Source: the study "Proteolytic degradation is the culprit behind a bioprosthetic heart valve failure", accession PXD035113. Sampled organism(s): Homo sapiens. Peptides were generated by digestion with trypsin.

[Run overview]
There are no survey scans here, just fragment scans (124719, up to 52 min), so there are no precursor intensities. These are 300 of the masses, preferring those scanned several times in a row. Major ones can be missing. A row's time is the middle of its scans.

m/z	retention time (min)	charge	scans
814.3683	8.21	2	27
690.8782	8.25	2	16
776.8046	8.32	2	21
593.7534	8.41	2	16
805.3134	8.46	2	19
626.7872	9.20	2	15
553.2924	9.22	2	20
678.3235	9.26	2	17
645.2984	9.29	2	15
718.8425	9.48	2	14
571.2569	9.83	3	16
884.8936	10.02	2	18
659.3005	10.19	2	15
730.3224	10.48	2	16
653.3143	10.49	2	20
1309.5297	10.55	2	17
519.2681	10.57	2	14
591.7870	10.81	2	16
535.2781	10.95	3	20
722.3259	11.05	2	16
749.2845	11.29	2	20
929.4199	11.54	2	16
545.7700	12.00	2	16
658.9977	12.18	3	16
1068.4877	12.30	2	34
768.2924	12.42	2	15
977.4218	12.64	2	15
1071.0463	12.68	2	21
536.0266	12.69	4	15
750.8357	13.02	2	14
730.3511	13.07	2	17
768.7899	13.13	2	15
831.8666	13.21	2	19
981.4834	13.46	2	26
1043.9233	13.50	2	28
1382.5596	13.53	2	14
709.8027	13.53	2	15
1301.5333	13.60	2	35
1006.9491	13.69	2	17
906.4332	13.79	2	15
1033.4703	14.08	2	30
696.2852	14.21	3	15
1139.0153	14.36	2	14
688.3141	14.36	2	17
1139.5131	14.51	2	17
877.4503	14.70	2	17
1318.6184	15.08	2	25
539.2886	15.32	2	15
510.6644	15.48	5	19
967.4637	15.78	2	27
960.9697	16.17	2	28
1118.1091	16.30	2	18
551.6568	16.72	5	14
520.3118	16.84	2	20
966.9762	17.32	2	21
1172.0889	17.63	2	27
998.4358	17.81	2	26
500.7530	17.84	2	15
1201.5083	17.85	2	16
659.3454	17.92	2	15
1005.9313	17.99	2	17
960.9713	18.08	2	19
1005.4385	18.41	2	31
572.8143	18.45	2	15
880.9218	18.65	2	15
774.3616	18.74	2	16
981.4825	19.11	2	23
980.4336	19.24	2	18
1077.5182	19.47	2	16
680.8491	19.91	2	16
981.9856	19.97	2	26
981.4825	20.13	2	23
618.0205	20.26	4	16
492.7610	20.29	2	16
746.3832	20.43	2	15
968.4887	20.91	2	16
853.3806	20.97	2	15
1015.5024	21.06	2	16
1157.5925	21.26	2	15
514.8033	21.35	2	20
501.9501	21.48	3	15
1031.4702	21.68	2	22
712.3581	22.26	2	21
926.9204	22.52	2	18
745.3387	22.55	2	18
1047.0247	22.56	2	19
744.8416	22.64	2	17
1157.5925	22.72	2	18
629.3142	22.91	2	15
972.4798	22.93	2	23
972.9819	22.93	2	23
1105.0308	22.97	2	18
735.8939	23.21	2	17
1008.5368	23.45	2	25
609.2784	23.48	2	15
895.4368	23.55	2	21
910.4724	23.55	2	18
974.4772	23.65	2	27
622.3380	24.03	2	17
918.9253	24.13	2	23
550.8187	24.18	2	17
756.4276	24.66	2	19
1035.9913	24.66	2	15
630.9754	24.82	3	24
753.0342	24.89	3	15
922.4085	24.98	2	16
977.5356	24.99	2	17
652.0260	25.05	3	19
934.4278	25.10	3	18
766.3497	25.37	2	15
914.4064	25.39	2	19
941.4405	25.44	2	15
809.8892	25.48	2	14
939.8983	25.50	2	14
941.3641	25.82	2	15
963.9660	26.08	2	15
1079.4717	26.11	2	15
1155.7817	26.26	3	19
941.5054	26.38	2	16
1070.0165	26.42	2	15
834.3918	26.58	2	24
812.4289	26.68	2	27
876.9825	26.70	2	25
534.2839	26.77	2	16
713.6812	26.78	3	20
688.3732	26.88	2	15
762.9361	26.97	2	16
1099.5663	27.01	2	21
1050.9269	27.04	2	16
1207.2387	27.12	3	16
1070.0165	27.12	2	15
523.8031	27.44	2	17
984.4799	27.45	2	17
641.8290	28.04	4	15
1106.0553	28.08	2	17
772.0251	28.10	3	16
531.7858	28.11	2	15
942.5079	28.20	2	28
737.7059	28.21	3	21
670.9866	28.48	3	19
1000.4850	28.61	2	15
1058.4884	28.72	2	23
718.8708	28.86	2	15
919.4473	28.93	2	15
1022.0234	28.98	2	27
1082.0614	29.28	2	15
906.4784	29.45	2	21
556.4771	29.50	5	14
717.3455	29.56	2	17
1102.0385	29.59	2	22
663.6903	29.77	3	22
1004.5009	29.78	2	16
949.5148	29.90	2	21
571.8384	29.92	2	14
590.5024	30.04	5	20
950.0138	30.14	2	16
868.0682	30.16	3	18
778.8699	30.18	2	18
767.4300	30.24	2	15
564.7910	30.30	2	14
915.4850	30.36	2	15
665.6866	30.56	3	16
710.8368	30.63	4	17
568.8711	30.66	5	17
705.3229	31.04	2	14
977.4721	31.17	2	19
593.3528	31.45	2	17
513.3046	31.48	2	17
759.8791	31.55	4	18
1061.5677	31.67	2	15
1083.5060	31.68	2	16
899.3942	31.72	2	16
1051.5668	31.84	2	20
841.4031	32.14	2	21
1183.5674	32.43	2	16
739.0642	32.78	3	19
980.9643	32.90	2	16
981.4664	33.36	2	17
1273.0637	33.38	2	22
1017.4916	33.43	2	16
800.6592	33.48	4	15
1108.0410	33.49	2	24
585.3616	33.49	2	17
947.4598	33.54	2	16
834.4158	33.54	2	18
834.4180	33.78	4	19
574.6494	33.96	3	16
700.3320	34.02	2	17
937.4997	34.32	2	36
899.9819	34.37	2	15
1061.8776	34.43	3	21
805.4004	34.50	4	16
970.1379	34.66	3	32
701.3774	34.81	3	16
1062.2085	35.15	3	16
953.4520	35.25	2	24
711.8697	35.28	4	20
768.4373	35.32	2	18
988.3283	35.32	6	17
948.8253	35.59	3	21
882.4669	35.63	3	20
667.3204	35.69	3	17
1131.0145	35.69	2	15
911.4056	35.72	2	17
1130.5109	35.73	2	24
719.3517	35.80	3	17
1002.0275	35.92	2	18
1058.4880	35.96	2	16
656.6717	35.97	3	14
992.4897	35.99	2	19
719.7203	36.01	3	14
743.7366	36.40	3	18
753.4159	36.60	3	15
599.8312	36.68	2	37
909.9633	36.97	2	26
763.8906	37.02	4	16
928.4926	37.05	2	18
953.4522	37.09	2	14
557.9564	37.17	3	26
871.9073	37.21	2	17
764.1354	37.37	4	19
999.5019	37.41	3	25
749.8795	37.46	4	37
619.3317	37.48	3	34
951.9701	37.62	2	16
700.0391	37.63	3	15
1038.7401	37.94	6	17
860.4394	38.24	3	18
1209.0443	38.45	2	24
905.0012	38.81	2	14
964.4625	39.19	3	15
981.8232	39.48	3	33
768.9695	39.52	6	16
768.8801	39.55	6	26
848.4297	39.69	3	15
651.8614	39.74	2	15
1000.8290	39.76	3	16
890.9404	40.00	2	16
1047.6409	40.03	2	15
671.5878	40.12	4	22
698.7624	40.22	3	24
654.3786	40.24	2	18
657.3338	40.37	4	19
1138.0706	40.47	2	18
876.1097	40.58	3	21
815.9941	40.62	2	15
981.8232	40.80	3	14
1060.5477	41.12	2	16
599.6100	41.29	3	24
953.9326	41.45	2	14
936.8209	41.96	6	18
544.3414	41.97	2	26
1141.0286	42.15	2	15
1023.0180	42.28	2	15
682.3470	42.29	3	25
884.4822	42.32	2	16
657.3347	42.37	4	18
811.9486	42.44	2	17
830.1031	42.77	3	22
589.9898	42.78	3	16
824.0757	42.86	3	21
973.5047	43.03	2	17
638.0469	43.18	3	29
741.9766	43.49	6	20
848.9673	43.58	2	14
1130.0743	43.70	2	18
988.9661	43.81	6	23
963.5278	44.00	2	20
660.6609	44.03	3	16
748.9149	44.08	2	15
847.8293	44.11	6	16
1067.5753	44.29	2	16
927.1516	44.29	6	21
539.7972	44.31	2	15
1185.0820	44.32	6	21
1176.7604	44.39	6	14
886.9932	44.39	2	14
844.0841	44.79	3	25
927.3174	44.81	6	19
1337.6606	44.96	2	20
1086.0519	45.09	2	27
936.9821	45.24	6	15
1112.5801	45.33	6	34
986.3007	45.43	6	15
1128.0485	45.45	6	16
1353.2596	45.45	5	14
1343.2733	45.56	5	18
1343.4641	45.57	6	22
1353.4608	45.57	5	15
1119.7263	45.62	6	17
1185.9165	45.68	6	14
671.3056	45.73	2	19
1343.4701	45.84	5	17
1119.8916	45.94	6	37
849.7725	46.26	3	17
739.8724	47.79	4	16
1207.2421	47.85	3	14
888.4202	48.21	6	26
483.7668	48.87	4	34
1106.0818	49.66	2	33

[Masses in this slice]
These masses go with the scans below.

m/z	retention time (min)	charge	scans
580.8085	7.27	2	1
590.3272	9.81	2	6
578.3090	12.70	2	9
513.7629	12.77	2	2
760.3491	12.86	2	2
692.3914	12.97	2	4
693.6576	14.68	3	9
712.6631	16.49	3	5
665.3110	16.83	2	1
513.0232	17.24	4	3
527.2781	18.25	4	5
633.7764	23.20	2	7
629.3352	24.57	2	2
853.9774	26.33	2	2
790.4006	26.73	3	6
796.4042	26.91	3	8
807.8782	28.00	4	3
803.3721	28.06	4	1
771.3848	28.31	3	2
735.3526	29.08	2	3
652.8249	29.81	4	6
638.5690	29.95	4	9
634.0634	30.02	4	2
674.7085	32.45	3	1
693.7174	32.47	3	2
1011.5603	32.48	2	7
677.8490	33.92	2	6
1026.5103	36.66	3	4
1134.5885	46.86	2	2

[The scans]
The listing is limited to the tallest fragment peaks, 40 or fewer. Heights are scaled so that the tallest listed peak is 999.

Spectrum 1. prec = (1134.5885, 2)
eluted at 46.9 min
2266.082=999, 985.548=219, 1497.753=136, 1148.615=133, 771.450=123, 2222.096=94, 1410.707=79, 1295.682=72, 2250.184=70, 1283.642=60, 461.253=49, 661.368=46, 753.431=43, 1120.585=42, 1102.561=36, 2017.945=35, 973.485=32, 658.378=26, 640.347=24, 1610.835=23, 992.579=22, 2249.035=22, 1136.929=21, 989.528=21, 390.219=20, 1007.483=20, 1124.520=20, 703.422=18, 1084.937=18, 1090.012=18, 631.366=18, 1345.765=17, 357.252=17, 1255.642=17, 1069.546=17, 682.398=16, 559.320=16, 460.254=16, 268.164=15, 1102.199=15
Interpretation: no reliable match

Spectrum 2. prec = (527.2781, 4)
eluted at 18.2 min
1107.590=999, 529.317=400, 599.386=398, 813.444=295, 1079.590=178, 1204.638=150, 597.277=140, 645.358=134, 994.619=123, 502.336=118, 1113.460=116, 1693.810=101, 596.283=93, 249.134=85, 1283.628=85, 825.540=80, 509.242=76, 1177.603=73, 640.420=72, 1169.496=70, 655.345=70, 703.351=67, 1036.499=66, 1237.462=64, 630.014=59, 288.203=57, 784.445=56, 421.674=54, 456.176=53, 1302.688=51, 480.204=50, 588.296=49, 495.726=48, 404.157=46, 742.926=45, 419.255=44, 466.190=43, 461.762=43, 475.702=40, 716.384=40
Interpretation: [+57.0215]-YTC[+57.0215]HVQHEGLPKPLTLR (doubtful); alternatively YTC[+57.0215]HVQH[+57.0215]EGLPKPLTLR (doubtful); alternatively YTC[+57.0215]H[+57.0215]VQHEGLPKPLTLR (doubtful)
Localization is not certain.
Fragment matches (first sequence):
m/z 599.386: y5
m/z 502.336: y4
m/z 1169.496: b9
m/z 288.203: y2

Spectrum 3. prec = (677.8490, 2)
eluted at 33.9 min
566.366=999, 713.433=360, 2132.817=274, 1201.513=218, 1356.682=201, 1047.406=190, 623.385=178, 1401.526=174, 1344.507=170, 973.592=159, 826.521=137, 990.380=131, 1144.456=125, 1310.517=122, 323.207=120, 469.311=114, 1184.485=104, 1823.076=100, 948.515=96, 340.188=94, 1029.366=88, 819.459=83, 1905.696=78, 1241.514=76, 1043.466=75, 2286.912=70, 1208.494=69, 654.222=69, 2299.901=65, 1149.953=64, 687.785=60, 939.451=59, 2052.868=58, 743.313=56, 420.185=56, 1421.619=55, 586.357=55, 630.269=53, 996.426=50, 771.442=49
Interpretation: RRRPGC[+57.0215]YAYR (fairly confident)
Fragment matches:
m/z 566.366: b4
m/z 623.385: b5
m/z 469.311: b3

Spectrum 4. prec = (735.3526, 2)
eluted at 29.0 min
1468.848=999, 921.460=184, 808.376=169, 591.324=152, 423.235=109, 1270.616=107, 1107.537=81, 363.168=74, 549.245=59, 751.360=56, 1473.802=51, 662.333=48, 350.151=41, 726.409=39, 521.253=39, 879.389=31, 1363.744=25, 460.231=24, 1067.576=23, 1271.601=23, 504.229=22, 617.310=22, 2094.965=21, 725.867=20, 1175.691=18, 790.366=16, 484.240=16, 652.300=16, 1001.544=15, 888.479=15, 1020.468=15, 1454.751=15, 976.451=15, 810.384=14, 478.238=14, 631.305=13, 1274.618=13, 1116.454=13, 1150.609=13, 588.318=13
Interpretation: AQYWLGC[+57.0215]PAPGHL (confident)
Fragment matches:
m/z 921.460: y9
m/z 808.376: y8
m/z 591.324: y6
m/z 423.235: y4
m/z 1270.616: y11
m/z 1107.537: y10
m/z 363.168: b3
m/z 549.245: b4
m/z 751.360: y7
m/z 662.333: b5
m/z 350.151: internal-YW
m/z 521.253: a4
m/z 879.389: b7
m/z 460.231: internal-PAPGH
m/z 976.451: b8

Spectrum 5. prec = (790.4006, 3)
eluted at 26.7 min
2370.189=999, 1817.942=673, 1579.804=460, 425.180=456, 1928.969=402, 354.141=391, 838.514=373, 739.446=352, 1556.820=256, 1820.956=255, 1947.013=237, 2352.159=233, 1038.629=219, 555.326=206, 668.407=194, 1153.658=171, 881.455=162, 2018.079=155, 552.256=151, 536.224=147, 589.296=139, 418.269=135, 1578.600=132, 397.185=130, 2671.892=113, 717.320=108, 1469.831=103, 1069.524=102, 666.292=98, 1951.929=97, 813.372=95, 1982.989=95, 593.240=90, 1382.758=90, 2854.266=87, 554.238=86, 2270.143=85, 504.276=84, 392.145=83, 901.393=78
Interpretation: unknown

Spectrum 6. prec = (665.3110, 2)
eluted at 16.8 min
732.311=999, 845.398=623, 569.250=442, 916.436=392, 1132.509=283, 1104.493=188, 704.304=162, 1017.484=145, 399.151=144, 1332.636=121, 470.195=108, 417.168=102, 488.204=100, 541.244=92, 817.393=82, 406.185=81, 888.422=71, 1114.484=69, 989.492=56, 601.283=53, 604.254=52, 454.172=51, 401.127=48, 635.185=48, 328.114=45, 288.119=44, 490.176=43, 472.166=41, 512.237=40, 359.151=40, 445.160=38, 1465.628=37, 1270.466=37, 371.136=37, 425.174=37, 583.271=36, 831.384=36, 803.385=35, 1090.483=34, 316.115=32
Interpretation: unassigned

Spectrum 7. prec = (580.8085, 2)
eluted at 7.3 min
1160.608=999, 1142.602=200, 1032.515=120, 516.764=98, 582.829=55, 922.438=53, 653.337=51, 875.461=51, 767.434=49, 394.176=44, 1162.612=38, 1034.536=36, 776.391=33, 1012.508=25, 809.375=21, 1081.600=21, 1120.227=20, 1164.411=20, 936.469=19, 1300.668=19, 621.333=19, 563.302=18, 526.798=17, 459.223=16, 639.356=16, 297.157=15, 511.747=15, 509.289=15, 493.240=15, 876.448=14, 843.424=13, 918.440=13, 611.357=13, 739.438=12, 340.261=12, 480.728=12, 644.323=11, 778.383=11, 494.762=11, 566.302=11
Interpretation: QPGASVKVSC[+57.0215]K (fairly confident)
Fragment matches:
m/z 1160.608: p
m/z 767.434: b8
m/z 394.176: y3
m/z 621.333: y5
m/z 493.240: y4

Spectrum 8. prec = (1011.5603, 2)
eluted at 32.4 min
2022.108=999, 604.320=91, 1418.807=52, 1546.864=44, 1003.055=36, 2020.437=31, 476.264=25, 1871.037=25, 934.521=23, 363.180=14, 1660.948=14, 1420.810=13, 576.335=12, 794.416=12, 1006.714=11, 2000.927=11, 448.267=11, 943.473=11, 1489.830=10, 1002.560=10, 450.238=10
Interpretation: GPHALGAPSLLLTGTQLYGR (fairly confident)
Fragment matches:
m/z 2022.108: p
m/z 604.320: b7
m/z 1418.807: y13
m/z 1546.864: y15
m/z 1003.055: p-NH3++
m/z 476.264: b5
m/z 934.521: y18++
m/z 363.180: b4
m/z 794.416: y7
m/z 448.267: a5
m/z 1489.830: y14
m/z 1002.560: p-H2O++

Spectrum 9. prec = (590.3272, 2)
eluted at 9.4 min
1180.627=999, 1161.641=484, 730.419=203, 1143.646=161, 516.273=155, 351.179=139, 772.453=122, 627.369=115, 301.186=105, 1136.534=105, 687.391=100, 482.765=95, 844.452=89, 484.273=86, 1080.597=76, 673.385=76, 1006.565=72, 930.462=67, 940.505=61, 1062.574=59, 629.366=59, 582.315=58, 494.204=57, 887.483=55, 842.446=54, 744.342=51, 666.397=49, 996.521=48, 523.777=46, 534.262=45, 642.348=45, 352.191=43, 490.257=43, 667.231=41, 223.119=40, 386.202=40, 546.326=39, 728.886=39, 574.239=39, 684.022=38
Interpretation: not identified

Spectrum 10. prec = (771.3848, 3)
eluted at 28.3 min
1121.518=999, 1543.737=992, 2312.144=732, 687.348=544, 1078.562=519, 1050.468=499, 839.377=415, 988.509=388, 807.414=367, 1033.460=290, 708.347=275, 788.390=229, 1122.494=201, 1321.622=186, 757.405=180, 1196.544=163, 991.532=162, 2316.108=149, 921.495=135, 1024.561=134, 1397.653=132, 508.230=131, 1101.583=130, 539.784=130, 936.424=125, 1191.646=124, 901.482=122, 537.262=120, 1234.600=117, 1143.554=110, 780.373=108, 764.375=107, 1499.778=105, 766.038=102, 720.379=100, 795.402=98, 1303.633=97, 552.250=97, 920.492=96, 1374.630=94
Interpretation: AVAHVDDMPNALSALSDLHAHK (fairly confident)
Fragment matches:
m/z 1121.518: b11
m/z 2312.144: p
m/z 1078.562: y10
m/z 1050.468: b10
m/z 839.377: b8
m/z 807.414: y7
m/z 1321.622: b13
m/z 991.532: y9
m/z 539.784: y10++
m/z 936.424: b9
m/z 1191.646: y11
m/z 1234.600: b12
m/z 720.379: y6
m/z 552.250: b11-H2O++
m/z 920.492: y8
m/z 1374.630: b14-H2O

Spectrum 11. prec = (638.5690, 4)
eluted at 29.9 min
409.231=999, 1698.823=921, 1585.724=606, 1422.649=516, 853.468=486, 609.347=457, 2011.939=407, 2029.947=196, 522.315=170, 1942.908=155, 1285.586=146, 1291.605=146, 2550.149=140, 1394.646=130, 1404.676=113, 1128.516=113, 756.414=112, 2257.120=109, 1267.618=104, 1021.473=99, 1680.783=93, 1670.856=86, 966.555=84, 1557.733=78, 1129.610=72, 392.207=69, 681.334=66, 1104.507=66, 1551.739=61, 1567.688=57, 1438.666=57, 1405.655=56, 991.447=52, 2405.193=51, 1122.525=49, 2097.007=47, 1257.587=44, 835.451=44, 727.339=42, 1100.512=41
Interpretation: FFTREPQDTYHYLPFSLPHR (confident)
Fragment matches:
m/z 409.231: y3
m/z 1585.724: b12
m/z 1422.649: b11
m/z 853.468: y7
m/z 609.347: y5
m/z 2011.939: b16-H2O
m/z 2029.947: b16
m/z 522.315: y4
m/z 1942.908: b15
m/z 1285.586: b10
m/z 1394.646: a11
m/z 756.414: y6
m/z 2257.120: y18
m/z 1021.473: b8
m/z 1680.783: b13-H2O
m/z 966.555: y8
m/z 1129.610: y9
m/z 392.207: y3-NH3
m/z 681.334: b5
m/z 1104.507: b9-H2O
m/z 1567.688: b12-H2O
m/z 1122.525: b9
m/z 1257.587: a10
m/z 835.451: y7-H2O

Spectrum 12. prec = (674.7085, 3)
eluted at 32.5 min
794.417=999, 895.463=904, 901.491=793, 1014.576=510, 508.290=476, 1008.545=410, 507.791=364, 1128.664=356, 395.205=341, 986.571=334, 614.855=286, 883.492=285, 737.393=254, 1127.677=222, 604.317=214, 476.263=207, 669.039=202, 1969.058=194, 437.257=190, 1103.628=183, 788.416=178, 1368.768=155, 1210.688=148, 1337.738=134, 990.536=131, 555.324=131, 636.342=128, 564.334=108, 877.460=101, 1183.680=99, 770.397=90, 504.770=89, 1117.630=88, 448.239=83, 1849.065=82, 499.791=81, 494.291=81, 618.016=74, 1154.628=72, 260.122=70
The same neutral mass as scan 8, in a different charge state and at about the same time. Recurring here: that scan's b5, b7 and y7.
Interpretation: GPHALGAPSLLLTGTQLYGR (confident)
Fragment matches:
m/z 794.417: y7
m/z 895.463: y8
m/z 901.491: b10
m/z 1014.576: b11
m/z 508.290: y4
m/z 1008.545: y9
m/z 507.791: b11++
m/z 395.205: y3
m/z 614.855: b13++
m/z 883.492: b10-H2O
m/z 737.393: y6
m/z 1127.677: b12
m/z 604.317: b7
m/z 476.263: b5
m/z 669.039: p-NH3+++
m/z 1103.628: y10-H2O
m/z 788.416: b9
m/z 1368.768: b15-H2O
m/z 1210.688: b13-H2O
m/z 990.536: y9-H2O
m/z 555.324: b12-H2O++
m/z 636.342: y5
m/z 564.334: b12++
m/z 877.460: y8-H2O
m/z 770.397: b9-H2O
m/z 504.770: y9++
m/z 448.239: y8++

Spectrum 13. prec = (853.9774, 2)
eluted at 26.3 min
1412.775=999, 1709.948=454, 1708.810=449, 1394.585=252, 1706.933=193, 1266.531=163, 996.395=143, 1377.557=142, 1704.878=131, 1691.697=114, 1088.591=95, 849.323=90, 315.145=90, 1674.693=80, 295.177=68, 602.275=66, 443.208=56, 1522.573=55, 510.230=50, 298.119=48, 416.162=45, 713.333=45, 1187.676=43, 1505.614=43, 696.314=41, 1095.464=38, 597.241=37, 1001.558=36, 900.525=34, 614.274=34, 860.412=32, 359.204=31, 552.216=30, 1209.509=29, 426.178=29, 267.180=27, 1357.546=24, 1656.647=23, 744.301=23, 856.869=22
Interpretation: unknown

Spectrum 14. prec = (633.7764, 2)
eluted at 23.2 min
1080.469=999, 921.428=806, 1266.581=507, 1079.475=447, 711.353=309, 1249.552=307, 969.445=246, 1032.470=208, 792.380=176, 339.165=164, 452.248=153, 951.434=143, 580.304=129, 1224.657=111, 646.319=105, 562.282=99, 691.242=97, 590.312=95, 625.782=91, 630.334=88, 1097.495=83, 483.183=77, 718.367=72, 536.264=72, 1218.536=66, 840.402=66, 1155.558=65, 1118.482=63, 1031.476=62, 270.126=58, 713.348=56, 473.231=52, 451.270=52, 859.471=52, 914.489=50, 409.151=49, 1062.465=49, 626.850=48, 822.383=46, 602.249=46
Interpretation: WQ[-17.0265]EEMELYR (leaning)
Fragment matches:
m/z 1080.469: y8
m/z 711.353: y5
m/z 969.445: y7
m/z 951.434: y7-H2O
m/z 580.304: y4
m/z 840.402: y6
m/z 270.126: a2
m/z 451.270: y3
m/z 409.151: b3-H2O
m/z 1062.465: y8-H2O
m/z 822.383: y6-H2O

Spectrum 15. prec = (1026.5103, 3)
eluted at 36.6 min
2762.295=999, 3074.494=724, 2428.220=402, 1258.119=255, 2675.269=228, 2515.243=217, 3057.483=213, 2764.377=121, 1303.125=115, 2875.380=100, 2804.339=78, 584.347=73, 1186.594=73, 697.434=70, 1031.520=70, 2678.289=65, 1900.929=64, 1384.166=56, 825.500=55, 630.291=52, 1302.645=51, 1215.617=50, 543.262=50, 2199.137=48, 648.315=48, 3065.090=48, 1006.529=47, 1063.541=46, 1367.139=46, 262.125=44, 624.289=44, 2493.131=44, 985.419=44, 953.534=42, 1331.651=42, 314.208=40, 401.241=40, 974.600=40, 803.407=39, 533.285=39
Interpretation: TVLSAN[+0.9840]ADHMAQIEGLMDDVDFKAKVTR selected as M+1 (doubtful); alternatively VTISC[+57.0215]SGSSSNIGNNAVNWYQQLPGKAPK (doubtful); alternatively TVLSANADHMAQ[+0.9840]IEGLMDDVDFKAKVTR selected as M+1 (doubtful); alternatively TVLSANADHMAQIEGLMDDVDFKAKVTR selected as M+2 (doubtful)
Fragment matches (first sequence):
m/z 1303.125: y23++
m/z 314.208: b3
m/z 401.241: b4

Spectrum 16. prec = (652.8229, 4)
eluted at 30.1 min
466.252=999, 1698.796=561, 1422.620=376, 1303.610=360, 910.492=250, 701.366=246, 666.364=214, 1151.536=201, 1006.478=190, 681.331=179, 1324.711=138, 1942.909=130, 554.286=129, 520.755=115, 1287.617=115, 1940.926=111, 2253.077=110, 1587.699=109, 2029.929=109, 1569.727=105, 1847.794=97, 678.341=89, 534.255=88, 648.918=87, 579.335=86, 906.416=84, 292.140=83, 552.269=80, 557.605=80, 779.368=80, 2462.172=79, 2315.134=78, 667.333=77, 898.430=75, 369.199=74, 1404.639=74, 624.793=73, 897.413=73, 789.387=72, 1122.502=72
Interpretation: FFTREPQDTYHYLPFSLPH[+57.0215]R (tentative)
Fragment matches:
m/z 466.252: y3
m/z 1698.796: b13
m/z 1422.620: b11
m/z 910.492: y7
m/z 666.364: y5
m/z 1006.478: b16-H2O++
m/z 681.331: b5
m/z 1942.909: b15
m/z 2029.929: b16
m/z 579.335: y4
m/z 292.140: internal-PH[+57.0215]
m/z 898.430: b14++
m/z 369.199: y2
m/z 1404.639: b11-H2O
m/z 1122.502: b9

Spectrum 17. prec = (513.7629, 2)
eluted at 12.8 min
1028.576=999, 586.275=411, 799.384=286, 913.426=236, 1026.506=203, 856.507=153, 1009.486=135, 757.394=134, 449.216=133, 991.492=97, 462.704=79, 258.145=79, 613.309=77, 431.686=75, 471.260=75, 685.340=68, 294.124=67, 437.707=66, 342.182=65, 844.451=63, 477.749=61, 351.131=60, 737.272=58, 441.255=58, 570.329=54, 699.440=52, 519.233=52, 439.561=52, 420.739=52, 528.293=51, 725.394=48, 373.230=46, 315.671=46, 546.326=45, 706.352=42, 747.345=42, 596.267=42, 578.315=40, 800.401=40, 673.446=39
Interpretation: LNNVHAC[+57.0215]AK (confident)
Fragment matches:
m/z 586.275: y5
m/z 799.384: y7
m/z 913.426: y8
m/z 1026.506: p
m/z 449.216: y4
m/z 685.340: y6

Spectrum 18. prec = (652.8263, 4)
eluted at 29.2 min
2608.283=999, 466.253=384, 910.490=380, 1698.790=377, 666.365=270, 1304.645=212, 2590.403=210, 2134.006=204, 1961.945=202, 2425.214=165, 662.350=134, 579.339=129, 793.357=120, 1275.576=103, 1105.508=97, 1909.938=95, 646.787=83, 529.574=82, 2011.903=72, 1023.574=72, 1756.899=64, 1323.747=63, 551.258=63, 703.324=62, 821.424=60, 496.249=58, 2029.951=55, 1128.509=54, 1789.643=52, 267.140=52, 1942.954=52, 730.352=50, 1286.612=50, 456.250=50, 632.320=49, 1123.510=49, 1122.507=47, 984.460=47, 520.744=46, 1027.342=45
Interpretation: FFTREPQDTYHYLPFSLPH[+57.0215]R (tentative)
Fragment matches:
m/z 2608.283: p
m/z 466.253: y3
m/z 910.490: y7
m/z 1698.790: b13
m/z 666.365: y5
m/z 1304.645: p++
m/z 662.350: y10++
m/z 579.339: y4
m/z 793.357: b12++
m/z 1105.508: b9-NH3
m/z 1909.938: y15-H2O
m/z 1023.574: y8
m/z 2029.951: b16
m/z 1123.510: b9 isotope
m/z 1122.507: b9

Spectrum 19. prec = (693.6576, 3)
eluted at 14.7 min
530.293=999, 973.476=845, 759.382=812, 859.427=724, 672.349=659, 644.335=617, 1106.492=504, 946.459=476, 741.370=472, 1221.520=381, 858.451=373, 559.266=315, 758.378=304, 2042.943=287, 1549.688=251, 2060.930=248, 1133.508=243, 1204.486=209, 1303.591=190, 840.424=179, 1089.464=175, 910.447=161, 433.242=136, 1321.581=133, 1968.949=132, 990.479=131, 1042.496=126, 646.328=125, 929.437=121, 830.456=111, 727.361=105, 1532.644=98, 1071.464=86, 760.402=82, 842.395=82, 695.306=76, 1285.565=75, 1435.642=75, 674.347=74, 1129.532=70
Interpretation: C[+57.0215]REILSVDC[+57.0215]STNNPSQAK (confident)
Fragment matches:
m/z 530.293: y5
m/z 973.476: b8
m/z 759.382: b6
m/z 859.427: y8
m/z 672.349: b5
m/z 644.335: y6
m/z 1106.492: y10
m/z 946.459: y9
m/z 741.370: b6-H2O
m/z 1221.520: y11
m/z 858.451: b7
m/z 559.266: b4
m/z 758.378: y7
m/z 1549.688: b13
m/z 1133.508: b9
m/z 1204.486: y11-NH3
m/z 1089.464: y10-NH3
m/z 433.242: y4
m/z 1321.581: b11
m/z 929.437: y9-NH3
m/z 830.456: a7
m/z 1532.644: b13-NH3
m/z 842.395: y8-NH3
m/z 695.306: y13-H2O++
m/z 1435.642: b12

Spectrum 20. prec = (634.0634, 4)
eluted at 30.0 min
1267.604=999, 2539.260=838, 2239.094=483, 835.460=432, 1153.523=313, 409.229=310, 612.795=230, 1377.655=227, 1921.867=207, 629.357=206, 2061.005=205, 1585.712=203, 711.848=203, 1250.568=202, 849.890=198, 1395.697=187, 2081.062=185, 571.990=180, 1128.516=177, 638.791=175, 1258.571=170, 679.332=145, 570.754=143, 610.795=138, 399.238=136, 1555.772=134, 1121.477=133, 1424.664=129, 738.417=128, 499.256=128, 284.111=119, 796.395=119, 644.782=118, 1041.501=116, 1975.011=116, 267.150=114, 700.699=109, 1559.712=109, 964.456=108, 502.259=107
Interpretation: FFTREPQDTYHYLPFS[-18.0106]LPHR (tentative)
Fragment matches:
m/z 2239.094: y18
m/z 835.460: y7
m/z 409.229: y3
m/z 1585.712: b12
m/z 849.890: b13++
m/z 738.417: y6
m/z 267.150: a2

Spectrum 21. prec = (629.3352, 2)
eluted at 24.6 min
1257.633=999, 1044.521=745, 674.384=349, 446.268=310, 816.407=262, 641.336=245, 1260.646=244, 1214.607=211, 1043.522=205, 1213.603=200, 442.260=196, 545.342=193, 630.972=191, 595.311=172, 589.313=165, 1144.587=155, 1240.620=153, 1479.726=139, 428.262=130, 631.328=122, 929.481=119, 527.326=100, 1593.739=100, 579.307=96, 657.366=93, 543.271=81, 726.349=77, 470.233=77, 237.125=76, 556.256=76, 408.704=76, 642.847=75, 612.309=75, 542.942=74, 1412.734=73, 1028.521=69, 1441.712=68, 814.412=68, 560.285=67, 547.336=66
Interpretation: not identified

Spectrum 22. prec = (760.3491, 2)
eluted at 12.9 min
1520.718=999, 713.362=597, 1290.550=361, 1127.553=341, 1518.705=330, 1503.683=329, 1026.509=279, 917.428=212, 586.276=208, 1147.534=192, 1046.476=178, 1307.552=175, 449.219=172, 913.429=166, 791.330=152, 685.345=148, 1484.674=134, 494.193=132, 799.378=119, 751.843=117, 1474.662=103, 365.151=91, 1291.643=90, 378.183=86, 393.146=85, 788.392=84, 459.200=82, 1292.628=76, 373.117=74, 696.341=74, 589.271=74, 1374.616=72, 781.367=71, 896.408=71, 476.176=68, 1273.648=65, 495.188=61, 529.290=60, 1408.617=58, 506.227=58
Compared with scan 17, the neutral mass is about 493.17 Da heavier. Recurring here: that scan's y4, y5, y6, y7 and y8.
Interpretation: [+57.0215]-GDYTLNNVHAC[+57.0215]AK (leaning); alternatively GD[+57.0215]YTLNNVHAC[+57.0215]AK (doubtful)
Localization is not certain.
Fragment matches (first sequence):
m/z 1127.553: y10
m/z 1026.509: y9
m/z 586.276: y5
m/z 449.219: y4
m/z 913.429: y8
m/z 685.345: y6
m/z 494.193: b4
m/z 799.378: y7
m/z 751.843: p-NH3++
m/z 365.151: a3
m/z 378.183: y3
m/z 393.146: b3
m/z 589.271: b5-H2O
m/z 896.408: y8-NH3
m/z 476.176: b4-H2O

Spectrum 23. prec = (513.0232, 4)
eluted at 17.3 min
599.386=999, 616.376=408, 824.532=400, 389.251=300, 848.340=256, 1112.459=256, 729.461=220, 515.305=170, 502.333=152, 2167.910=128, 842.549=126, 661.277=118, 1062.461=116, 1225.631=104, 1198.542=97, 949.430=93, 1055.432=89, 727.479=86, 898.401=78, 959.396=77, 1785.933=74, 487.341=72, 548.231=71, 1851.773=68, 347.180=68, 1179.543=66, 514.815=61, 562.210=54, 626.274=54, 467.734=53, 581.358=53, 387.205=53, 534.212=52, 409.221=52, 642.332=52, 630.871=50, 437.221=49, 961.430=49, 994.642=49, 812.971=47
Interpretation: YTC[+57.0215]HVQHEGLPKPLTLR (confident)
Fragment matches:
m/z 599.386: y5
m/z 824.532: y7
m/z 389.251: y3
m/z 1112.459: b9
m/z 502.333: y4
m/z 661.277: b5
m/z 1055.432: b8
m/z 727.479: y6
m/z 562.210: b4
m/z 534.212: a4
m/z 630.871: y11++
m/z 994.642: y9
m/z 812.971: y14++

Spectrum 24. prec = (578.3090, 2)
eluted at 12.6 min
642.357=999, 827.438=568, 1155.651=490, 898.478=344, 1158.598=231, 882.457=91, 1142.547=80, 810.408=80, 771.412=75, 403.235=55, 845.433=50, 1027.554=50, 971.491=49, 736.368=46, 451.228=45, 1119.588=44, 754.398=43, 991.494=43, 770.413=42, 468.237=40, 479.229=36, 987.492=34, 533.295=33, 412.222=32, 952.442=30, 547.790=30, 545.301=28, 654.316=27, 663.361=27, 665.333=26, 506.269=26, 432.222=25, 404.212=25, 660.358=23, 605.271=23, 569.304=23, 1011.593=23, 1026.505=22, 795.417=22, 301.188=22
Interpretation: GSLAGQPLQER (confident)
Fragment matches:
m/z 642.357: y5
m/z 827.438: y7
m/z 898.478: y8
m/z 810.408: y7-NH3
m/z 770.413: y6
m/z 545.301: y4
m/z 432.222: y3
m/z 569.304: p-H2O++

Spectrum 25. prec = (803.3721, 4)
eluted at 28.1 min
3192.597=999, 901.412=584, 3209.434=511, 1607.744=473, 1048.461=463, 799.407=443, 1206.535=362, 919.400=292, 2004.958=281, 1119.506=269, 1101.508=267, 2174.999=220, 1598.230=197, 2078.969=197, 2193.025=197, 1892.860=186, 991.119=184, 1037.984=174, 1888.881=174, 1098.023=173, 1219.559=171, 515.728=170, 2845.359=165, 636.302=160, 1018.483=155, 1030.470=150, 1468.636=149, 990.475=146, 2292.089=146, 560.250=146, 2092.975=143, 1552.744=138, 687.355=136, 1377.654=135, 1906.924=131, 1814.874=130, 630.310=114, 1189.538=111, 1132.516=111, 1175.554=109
Interpretation: LKC[+57.0215]DEWSVNSVGKIEC[+57.0215]VSAET[-18.0106]TEDC[+57.0215]IAK (doubtful); alternatively LKC[+57.0215]DEWSVNSVGKIEC[+57.0215]VSAETT[-18.0106]EDC[+57.0215]IAK (doubtful); alternatively LKC[+57.0215]DEWSVNSVGKIEC[+57.0215]VSAETTED[-18.0106]C[+57.0215]IAK (doubtful); alternatively LKC[+57.0215]DEWSVNSVGKIEC[+57.0215]VSAETTE[-18.0106]DC[+57.0215]IAK (doubtful)
Localization is not certain.
Fragment matches (first sequence):
m/z 901.412: y8-H2O
m/z 1048.461: y9
m/z 1206.535: y11
m/z 919.400: b7
m/z 2004.958: b17
m/z 1119.506: y10
m/z 1101.508: y10-H2O
m/z 2174.999: y20-H2O
m/z 2078.969: y19
m/z 2193.025: y20
m/z 1892.860: y17
m/z 1037.984: b18-NH3++
m/z 1888.881: b16-NH3
m/z 1219.559: b10
m/z 515.728: y9-H2O++
m/z 1018.483: b8
m/z 1030.470: y9-H2O
m/z 990.475: a8
m/z 2292.089: b20
m/z 560.250: y10++
m/z 1132.516: b9

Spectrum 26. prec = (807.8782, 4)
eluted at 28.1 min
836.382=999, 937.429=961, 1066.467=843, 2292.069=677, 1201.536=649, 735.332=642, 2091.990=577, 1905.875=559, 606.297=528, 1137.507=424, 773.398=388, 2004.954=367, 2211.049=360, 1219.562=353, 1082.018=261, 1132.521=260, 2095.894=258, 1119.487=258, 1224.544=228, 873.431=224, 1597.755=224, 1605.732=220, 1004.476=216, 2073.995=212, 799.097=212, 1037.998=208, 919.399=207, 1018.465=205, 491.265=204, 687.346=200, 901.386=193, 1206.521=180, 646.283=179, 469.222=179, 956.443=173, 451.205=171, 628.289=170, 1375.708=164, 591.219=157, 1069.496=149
Interpretation: LKC[+57.0215]DEWSVNSVGKIEC[+57.0215]VSAETTEDC[+57.0215]IAK (confident)
Fragment matches:
m/z 836.382: y7
m/z 937.429: y8
m/z 1066.467: y9
m/z 2292.069: b20
m/z 1201.536: b10-H2O
m/z 735.332: y6
m/z 2091.990: b18
m/z 1905.875: b16
m/z 606.297: y5
m/z 1137.507: y10
m/z 2004.954: b17
m/z 2211.049: y20
m/z 1082.018: b19++
m/z 1132.521: b9
m/z 1119.487: y10-H2O
m/z 1224.544: y11
m/z 873.431: b15++
m/z 2073.995: b18-H2O
m/z 1037.998: b18-NH3++
m/z 919.399: b7
m/z 1018.465: b8
m/z 491.265: y4
m/z 901.386: b7-H2O
m/z 1206.521: y11-H2O
m/z 646.283: b5
m/z 469.222: y8++
m/z 451.205: b7-H2O++

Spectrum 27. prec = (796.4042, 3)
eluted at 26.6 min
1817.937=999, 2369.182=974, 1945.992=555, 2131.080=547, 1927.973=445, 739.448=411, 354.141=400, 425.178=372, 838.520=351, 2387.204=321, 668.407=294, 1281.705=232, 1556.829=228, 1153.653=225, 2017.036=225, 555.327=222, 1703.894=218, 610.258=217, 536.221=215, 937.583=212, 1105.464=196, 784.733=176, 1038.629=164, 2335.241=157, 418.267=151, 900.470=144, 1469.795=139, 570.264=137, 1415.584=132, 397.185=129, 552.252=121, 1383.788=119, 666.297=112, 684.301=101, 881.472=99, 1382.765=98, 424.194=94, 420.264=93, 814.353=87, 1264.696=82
Interpretation: QQNAQGGFSSTQDTVVALHALSK (confident)
Fragment matches:
m/z 1817.937: y18
m/z 1945.992: y19
m/z 2131.080: y21
m/z 1927.973: y19-H2O
m/z 739.448: y7
m/z 354.141: b3-NH3
m/z 425.178: b4-NH3
m/z 838.520: y8
m/z 2387.204: p
m/z 668.407: y6
m/z 1281.705: y12
m/z 1556.829: y15
m/z 1153.653: y11
m/z 2017.036: y20
m/z 555.327: y5
m/z 1703.894: y16
m/z 610.258: b6-NH3
m/z 937.583: y9
m/z 1038.629: y10
m/z 418.267: y4
m/z 900.470: y18-H2O++
m/z 1469.795: y14
m/z 570.264: b5
m/z 552.252: b5-H2O
m/z 666.297: b7-H2O
m/z 684.301: b7
m/z 1382.765: y13
m/z 424.194: b4-H2O
m/z 814.353: b8-NH3
m/z 1264.696: y12-NH3

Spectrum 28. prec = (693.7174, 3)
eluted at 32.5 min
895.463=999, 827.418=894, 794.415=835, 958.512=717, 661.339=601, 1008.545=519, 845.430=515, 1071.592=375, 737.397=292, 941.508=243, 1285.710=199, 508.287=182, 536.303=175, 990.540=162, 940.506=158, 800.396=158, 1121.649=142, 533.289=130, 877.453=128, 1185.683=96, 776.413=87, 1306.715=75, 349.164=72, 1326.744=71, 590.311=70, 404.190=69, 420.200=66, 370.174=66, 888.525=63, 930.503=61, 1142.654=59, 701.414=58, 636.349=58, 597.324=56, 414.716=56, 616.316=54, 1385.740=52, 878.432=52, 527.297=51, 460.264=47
Interpretation: [+57.0215]-GPHALGAPSLLLTGTQLYGR (tentative); alternatively GPH[+57.0215]ALGAPSLLLTGTQLYGR (doubtful)
Localization is not certain.
Fragment matches (first sequence):
m/z 895.463: y8
m/z 827.418: b9-H2O
m/z 794.415: y7
m/z 958.512: b10
m/z 661.339: b7
m/z 1008.545: y9
m/z 845.430: b9
m/z 1071.592: b11
m/z 737.397: y6
m/z 1285.710: b13
m/z 508.287: y4
m/z 536.303: b11++
m/z 990.540: y9-H2O
m/z 940.506: b10-H2O
m/z 1121.649: y10
m/z 533.289: b5
m/z 877.453: y8-H2O
m/z 776.413: y7-H2O
m/z 349.164: b3
m/z 590.311: b6
m/z 420.200: b4
m/z 636.349: y5
m/z 878.432: y8-NH3
m/z 527.297: b11-H2O++

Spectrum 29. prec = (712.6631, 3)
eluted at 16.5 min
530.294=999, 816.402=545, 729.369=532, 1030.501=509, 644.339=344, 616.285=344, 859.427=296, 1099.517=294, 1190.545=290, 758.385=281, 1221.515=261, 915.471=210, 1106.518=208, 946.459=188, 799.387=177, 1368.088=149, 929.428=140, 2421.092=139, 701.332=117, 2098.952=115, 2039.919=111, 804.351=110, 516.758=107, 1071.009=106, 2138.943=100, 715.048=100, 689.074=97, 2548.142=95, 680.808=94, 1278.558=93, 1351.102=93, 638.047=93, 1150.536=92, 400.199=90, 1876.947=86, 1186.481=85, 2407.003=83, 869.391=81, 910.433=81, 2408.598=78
Compared with scan 19, the neutral mass is about 57.02 Da heavier. Recurring here: scan 19's y5, y6, y7, y8, y9 and y11. Shifted by that mass: that scan's b4 to 616.285, b5 to 729.369, b6 to 816.402, b7 to 915.471, b8 to 1030.501.
Interpretation: [+57.0215]-C[+57.0215]REILSVDC[+57.0215]STNNPSQAK (tentative); alternatively C[+57.0215]RE[+57.0215]ILSVDC[+57.0215]STNNPSQAK (doubtful)
Localization is not certain.
Fragment matches (first sequence):
m/z 530.294: y5
m/z 816.402: b6
m/z 729.369: b5
m/z 1030.501: b8
m/z 644.339: y6
m/z 616.285: b4
m/z 859.427: y8
m/z 758.385: y7
m/z 1221.515: y11
m/z 915.471: b7
m/z 946.459: y9
m/z 799.387: b6-NH3
m/z 929.428: y9-NH3
m/z 680.808: b11-H2O++

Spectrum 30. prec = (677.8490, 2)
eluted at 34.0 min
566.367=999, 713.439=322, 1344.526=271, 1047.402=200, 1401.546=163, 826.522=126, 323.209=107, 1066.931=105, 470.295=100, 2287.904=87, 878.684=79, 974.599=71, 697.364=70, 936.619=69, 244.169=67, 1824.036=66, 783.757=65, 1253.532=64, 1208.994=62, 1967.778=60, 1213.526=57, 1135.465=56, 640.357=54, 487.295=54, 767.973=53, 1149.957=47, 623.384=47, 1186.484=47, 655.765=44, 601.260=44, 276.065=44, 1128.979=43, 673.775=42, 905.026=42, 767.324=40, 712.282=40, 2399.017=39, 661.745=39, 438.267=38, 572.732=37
Interpretation: RRRPGC[+57.0215]YAYR (tentative)
Fragment matches:
m/z 566.367: b4
m/z 623.384: b5

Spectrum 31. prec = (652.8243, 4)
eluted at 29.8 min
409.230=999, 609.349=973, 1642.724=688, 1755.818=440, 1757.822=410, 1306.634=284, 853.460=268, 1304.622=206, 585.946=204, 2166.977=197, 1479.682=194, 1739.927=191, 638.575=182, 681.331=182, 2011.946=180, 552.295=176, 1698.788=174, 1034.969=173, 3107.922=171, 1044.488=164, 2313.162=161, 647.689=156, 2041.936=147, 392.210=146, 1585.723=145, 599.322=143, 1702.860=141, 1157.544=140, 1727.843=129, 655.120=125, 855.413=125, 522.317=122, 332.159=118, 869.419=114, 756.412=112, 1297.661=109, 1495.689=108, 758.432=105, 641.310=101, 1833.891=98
Interpretation: FFTREPQDTYH[+57.0215]YLPFSLPHR (tentative); alternatively FFTREPQD[+57.0215]TYHYLPFSLPHR (doubtful)
Localization is not certain.
Fragment matches (first sequence):
m/z 409.230: y3
m/z 609.349: y5
m/z 1642.724: b12
m/z 1755.818: b13
m/z 853.460: y7
m/z 585.946: b13+++
m/z 1479.682: b11
m/z 681.331: b5
m/z 552.295: b4
m/z 1034.969: b16-H2O++
m/z 392.210: y3-NH3
m/z 1702.860: y13
m/z 522.317: y4
m/z 332.159: internal-PFS
m/z 869.419: b13-H2O++
m/z 756.412: y6

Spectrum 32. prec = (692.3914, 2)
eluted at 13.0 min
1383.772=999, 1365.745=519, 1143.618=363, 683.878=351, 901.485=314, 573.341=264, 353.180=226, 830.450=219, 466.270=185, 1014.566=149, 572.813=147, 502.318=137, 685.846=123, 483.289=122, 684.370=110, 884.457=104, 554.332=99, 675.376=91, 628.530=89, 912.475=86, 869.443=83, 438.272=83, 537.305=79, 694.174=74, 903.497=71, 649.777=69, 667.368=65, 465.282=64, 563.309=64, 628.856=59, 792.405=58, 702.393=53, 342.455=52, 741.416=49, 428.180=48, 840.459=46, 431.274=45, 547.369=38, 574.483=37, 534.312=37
Interpretation: QLQLAQEAAQKR (confident)
Fragment matches:
m/z 1383.772: p
m/z 683.878: p-NH3++
m/z 901.485: y8
m/z 573.341: y5
m/z 353.180: b3-NH3
m/z 830.450: y7
m/z 466.270: b4-NH3
m/z 1014.566: y9
m/z 502.318: y4
m/z 483.289: b4
m/z 684.370: y6-H2O
m/z 884.457: y8-NH3
m/z 554.332: b5
m/z 537.305: b5-NH3
m/z 465.282: b4-H2O
m/z 563.309: y10-NH3++
m/z 702.393: y6
m/z 431.274: y3

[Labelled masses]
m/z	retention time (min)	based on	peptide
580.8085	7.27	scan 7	QPGASVKVSC[+57.0215]K
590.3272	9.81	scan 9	not assigned
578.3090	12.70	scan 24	GSLAGQPLQER
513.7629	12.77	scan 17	LNNVHAC[+57.0215]AK
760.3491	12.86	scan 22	[+57.0215]-GDYTLNNVHAC[+57.0215]AK (uncertain)
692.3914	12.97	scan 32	QLQLAQEAAQKR
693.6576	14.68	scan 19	C[+57.0215]REILSVDC[+57.0215]STNNPSQAK
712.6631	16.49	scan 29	[+57.0215]-C[+57.0215]REILSVDC[+57.0215]STNNPSQAK (uncertain)
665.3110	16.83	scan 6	not assigned
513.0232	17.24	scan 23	YTC[+57.0215]HVQHEGLPKPLTLR
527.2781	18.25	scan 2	[+57.0215]-YTC[+57.0215]HVQHEGLPKPLTLR (only a guess)
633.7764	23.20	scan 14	WQ[-17.0265]EEMELYR (uncertain)
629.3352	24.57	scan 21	not assigned
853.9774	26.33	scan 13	not assigned
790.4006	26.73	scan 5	not assigned
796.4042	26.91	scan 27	QQNAQGGFSSTQDTVVALHALSK
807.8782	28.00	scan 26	LKC[+57.0215]DEWSVNSVGKIEC[+57.0215]VSAETTEDC[+57.0215]IAK
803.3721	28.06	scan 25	LKC[+57.0215]DEWSVNSVGKIEC[+57.0215]VSAET[-18.0106]TEDC[+57.0215]IAK (only a guess)
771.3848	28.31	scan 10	AVAHVDDMPNALSALSDLHAHK
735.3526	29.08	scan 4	AQYWLGC[+57.0215]PAPGHL
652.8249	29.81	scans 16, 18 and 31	FFTREPQDTYH[+57.0215]YLPFSLPHR (only a guess)
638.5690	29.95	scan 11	FFTREPQDTYHYLPFSLPHR
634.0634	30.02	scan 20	FFTREPQDTYHYLPFS[-18.0106]LPHR (only a guess)
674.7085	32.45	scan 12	GPHALGAPSLLLTGTQLYGR
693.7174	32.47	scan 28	[+57.0215]-GPHALGAPSLLLTGTQLYGR (only a guess)
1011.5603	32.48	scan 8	GPHALGAPSLLLTGTQLYGR
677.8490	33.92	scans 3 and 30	RRRPGC[+57.0215]YAYR
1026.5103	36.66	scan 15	TVLSAN[+0.9840]ADHMAQIEGLMDDVDFKAKVTR selected as M+1 (only a guess)
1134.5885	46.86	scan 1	not assigned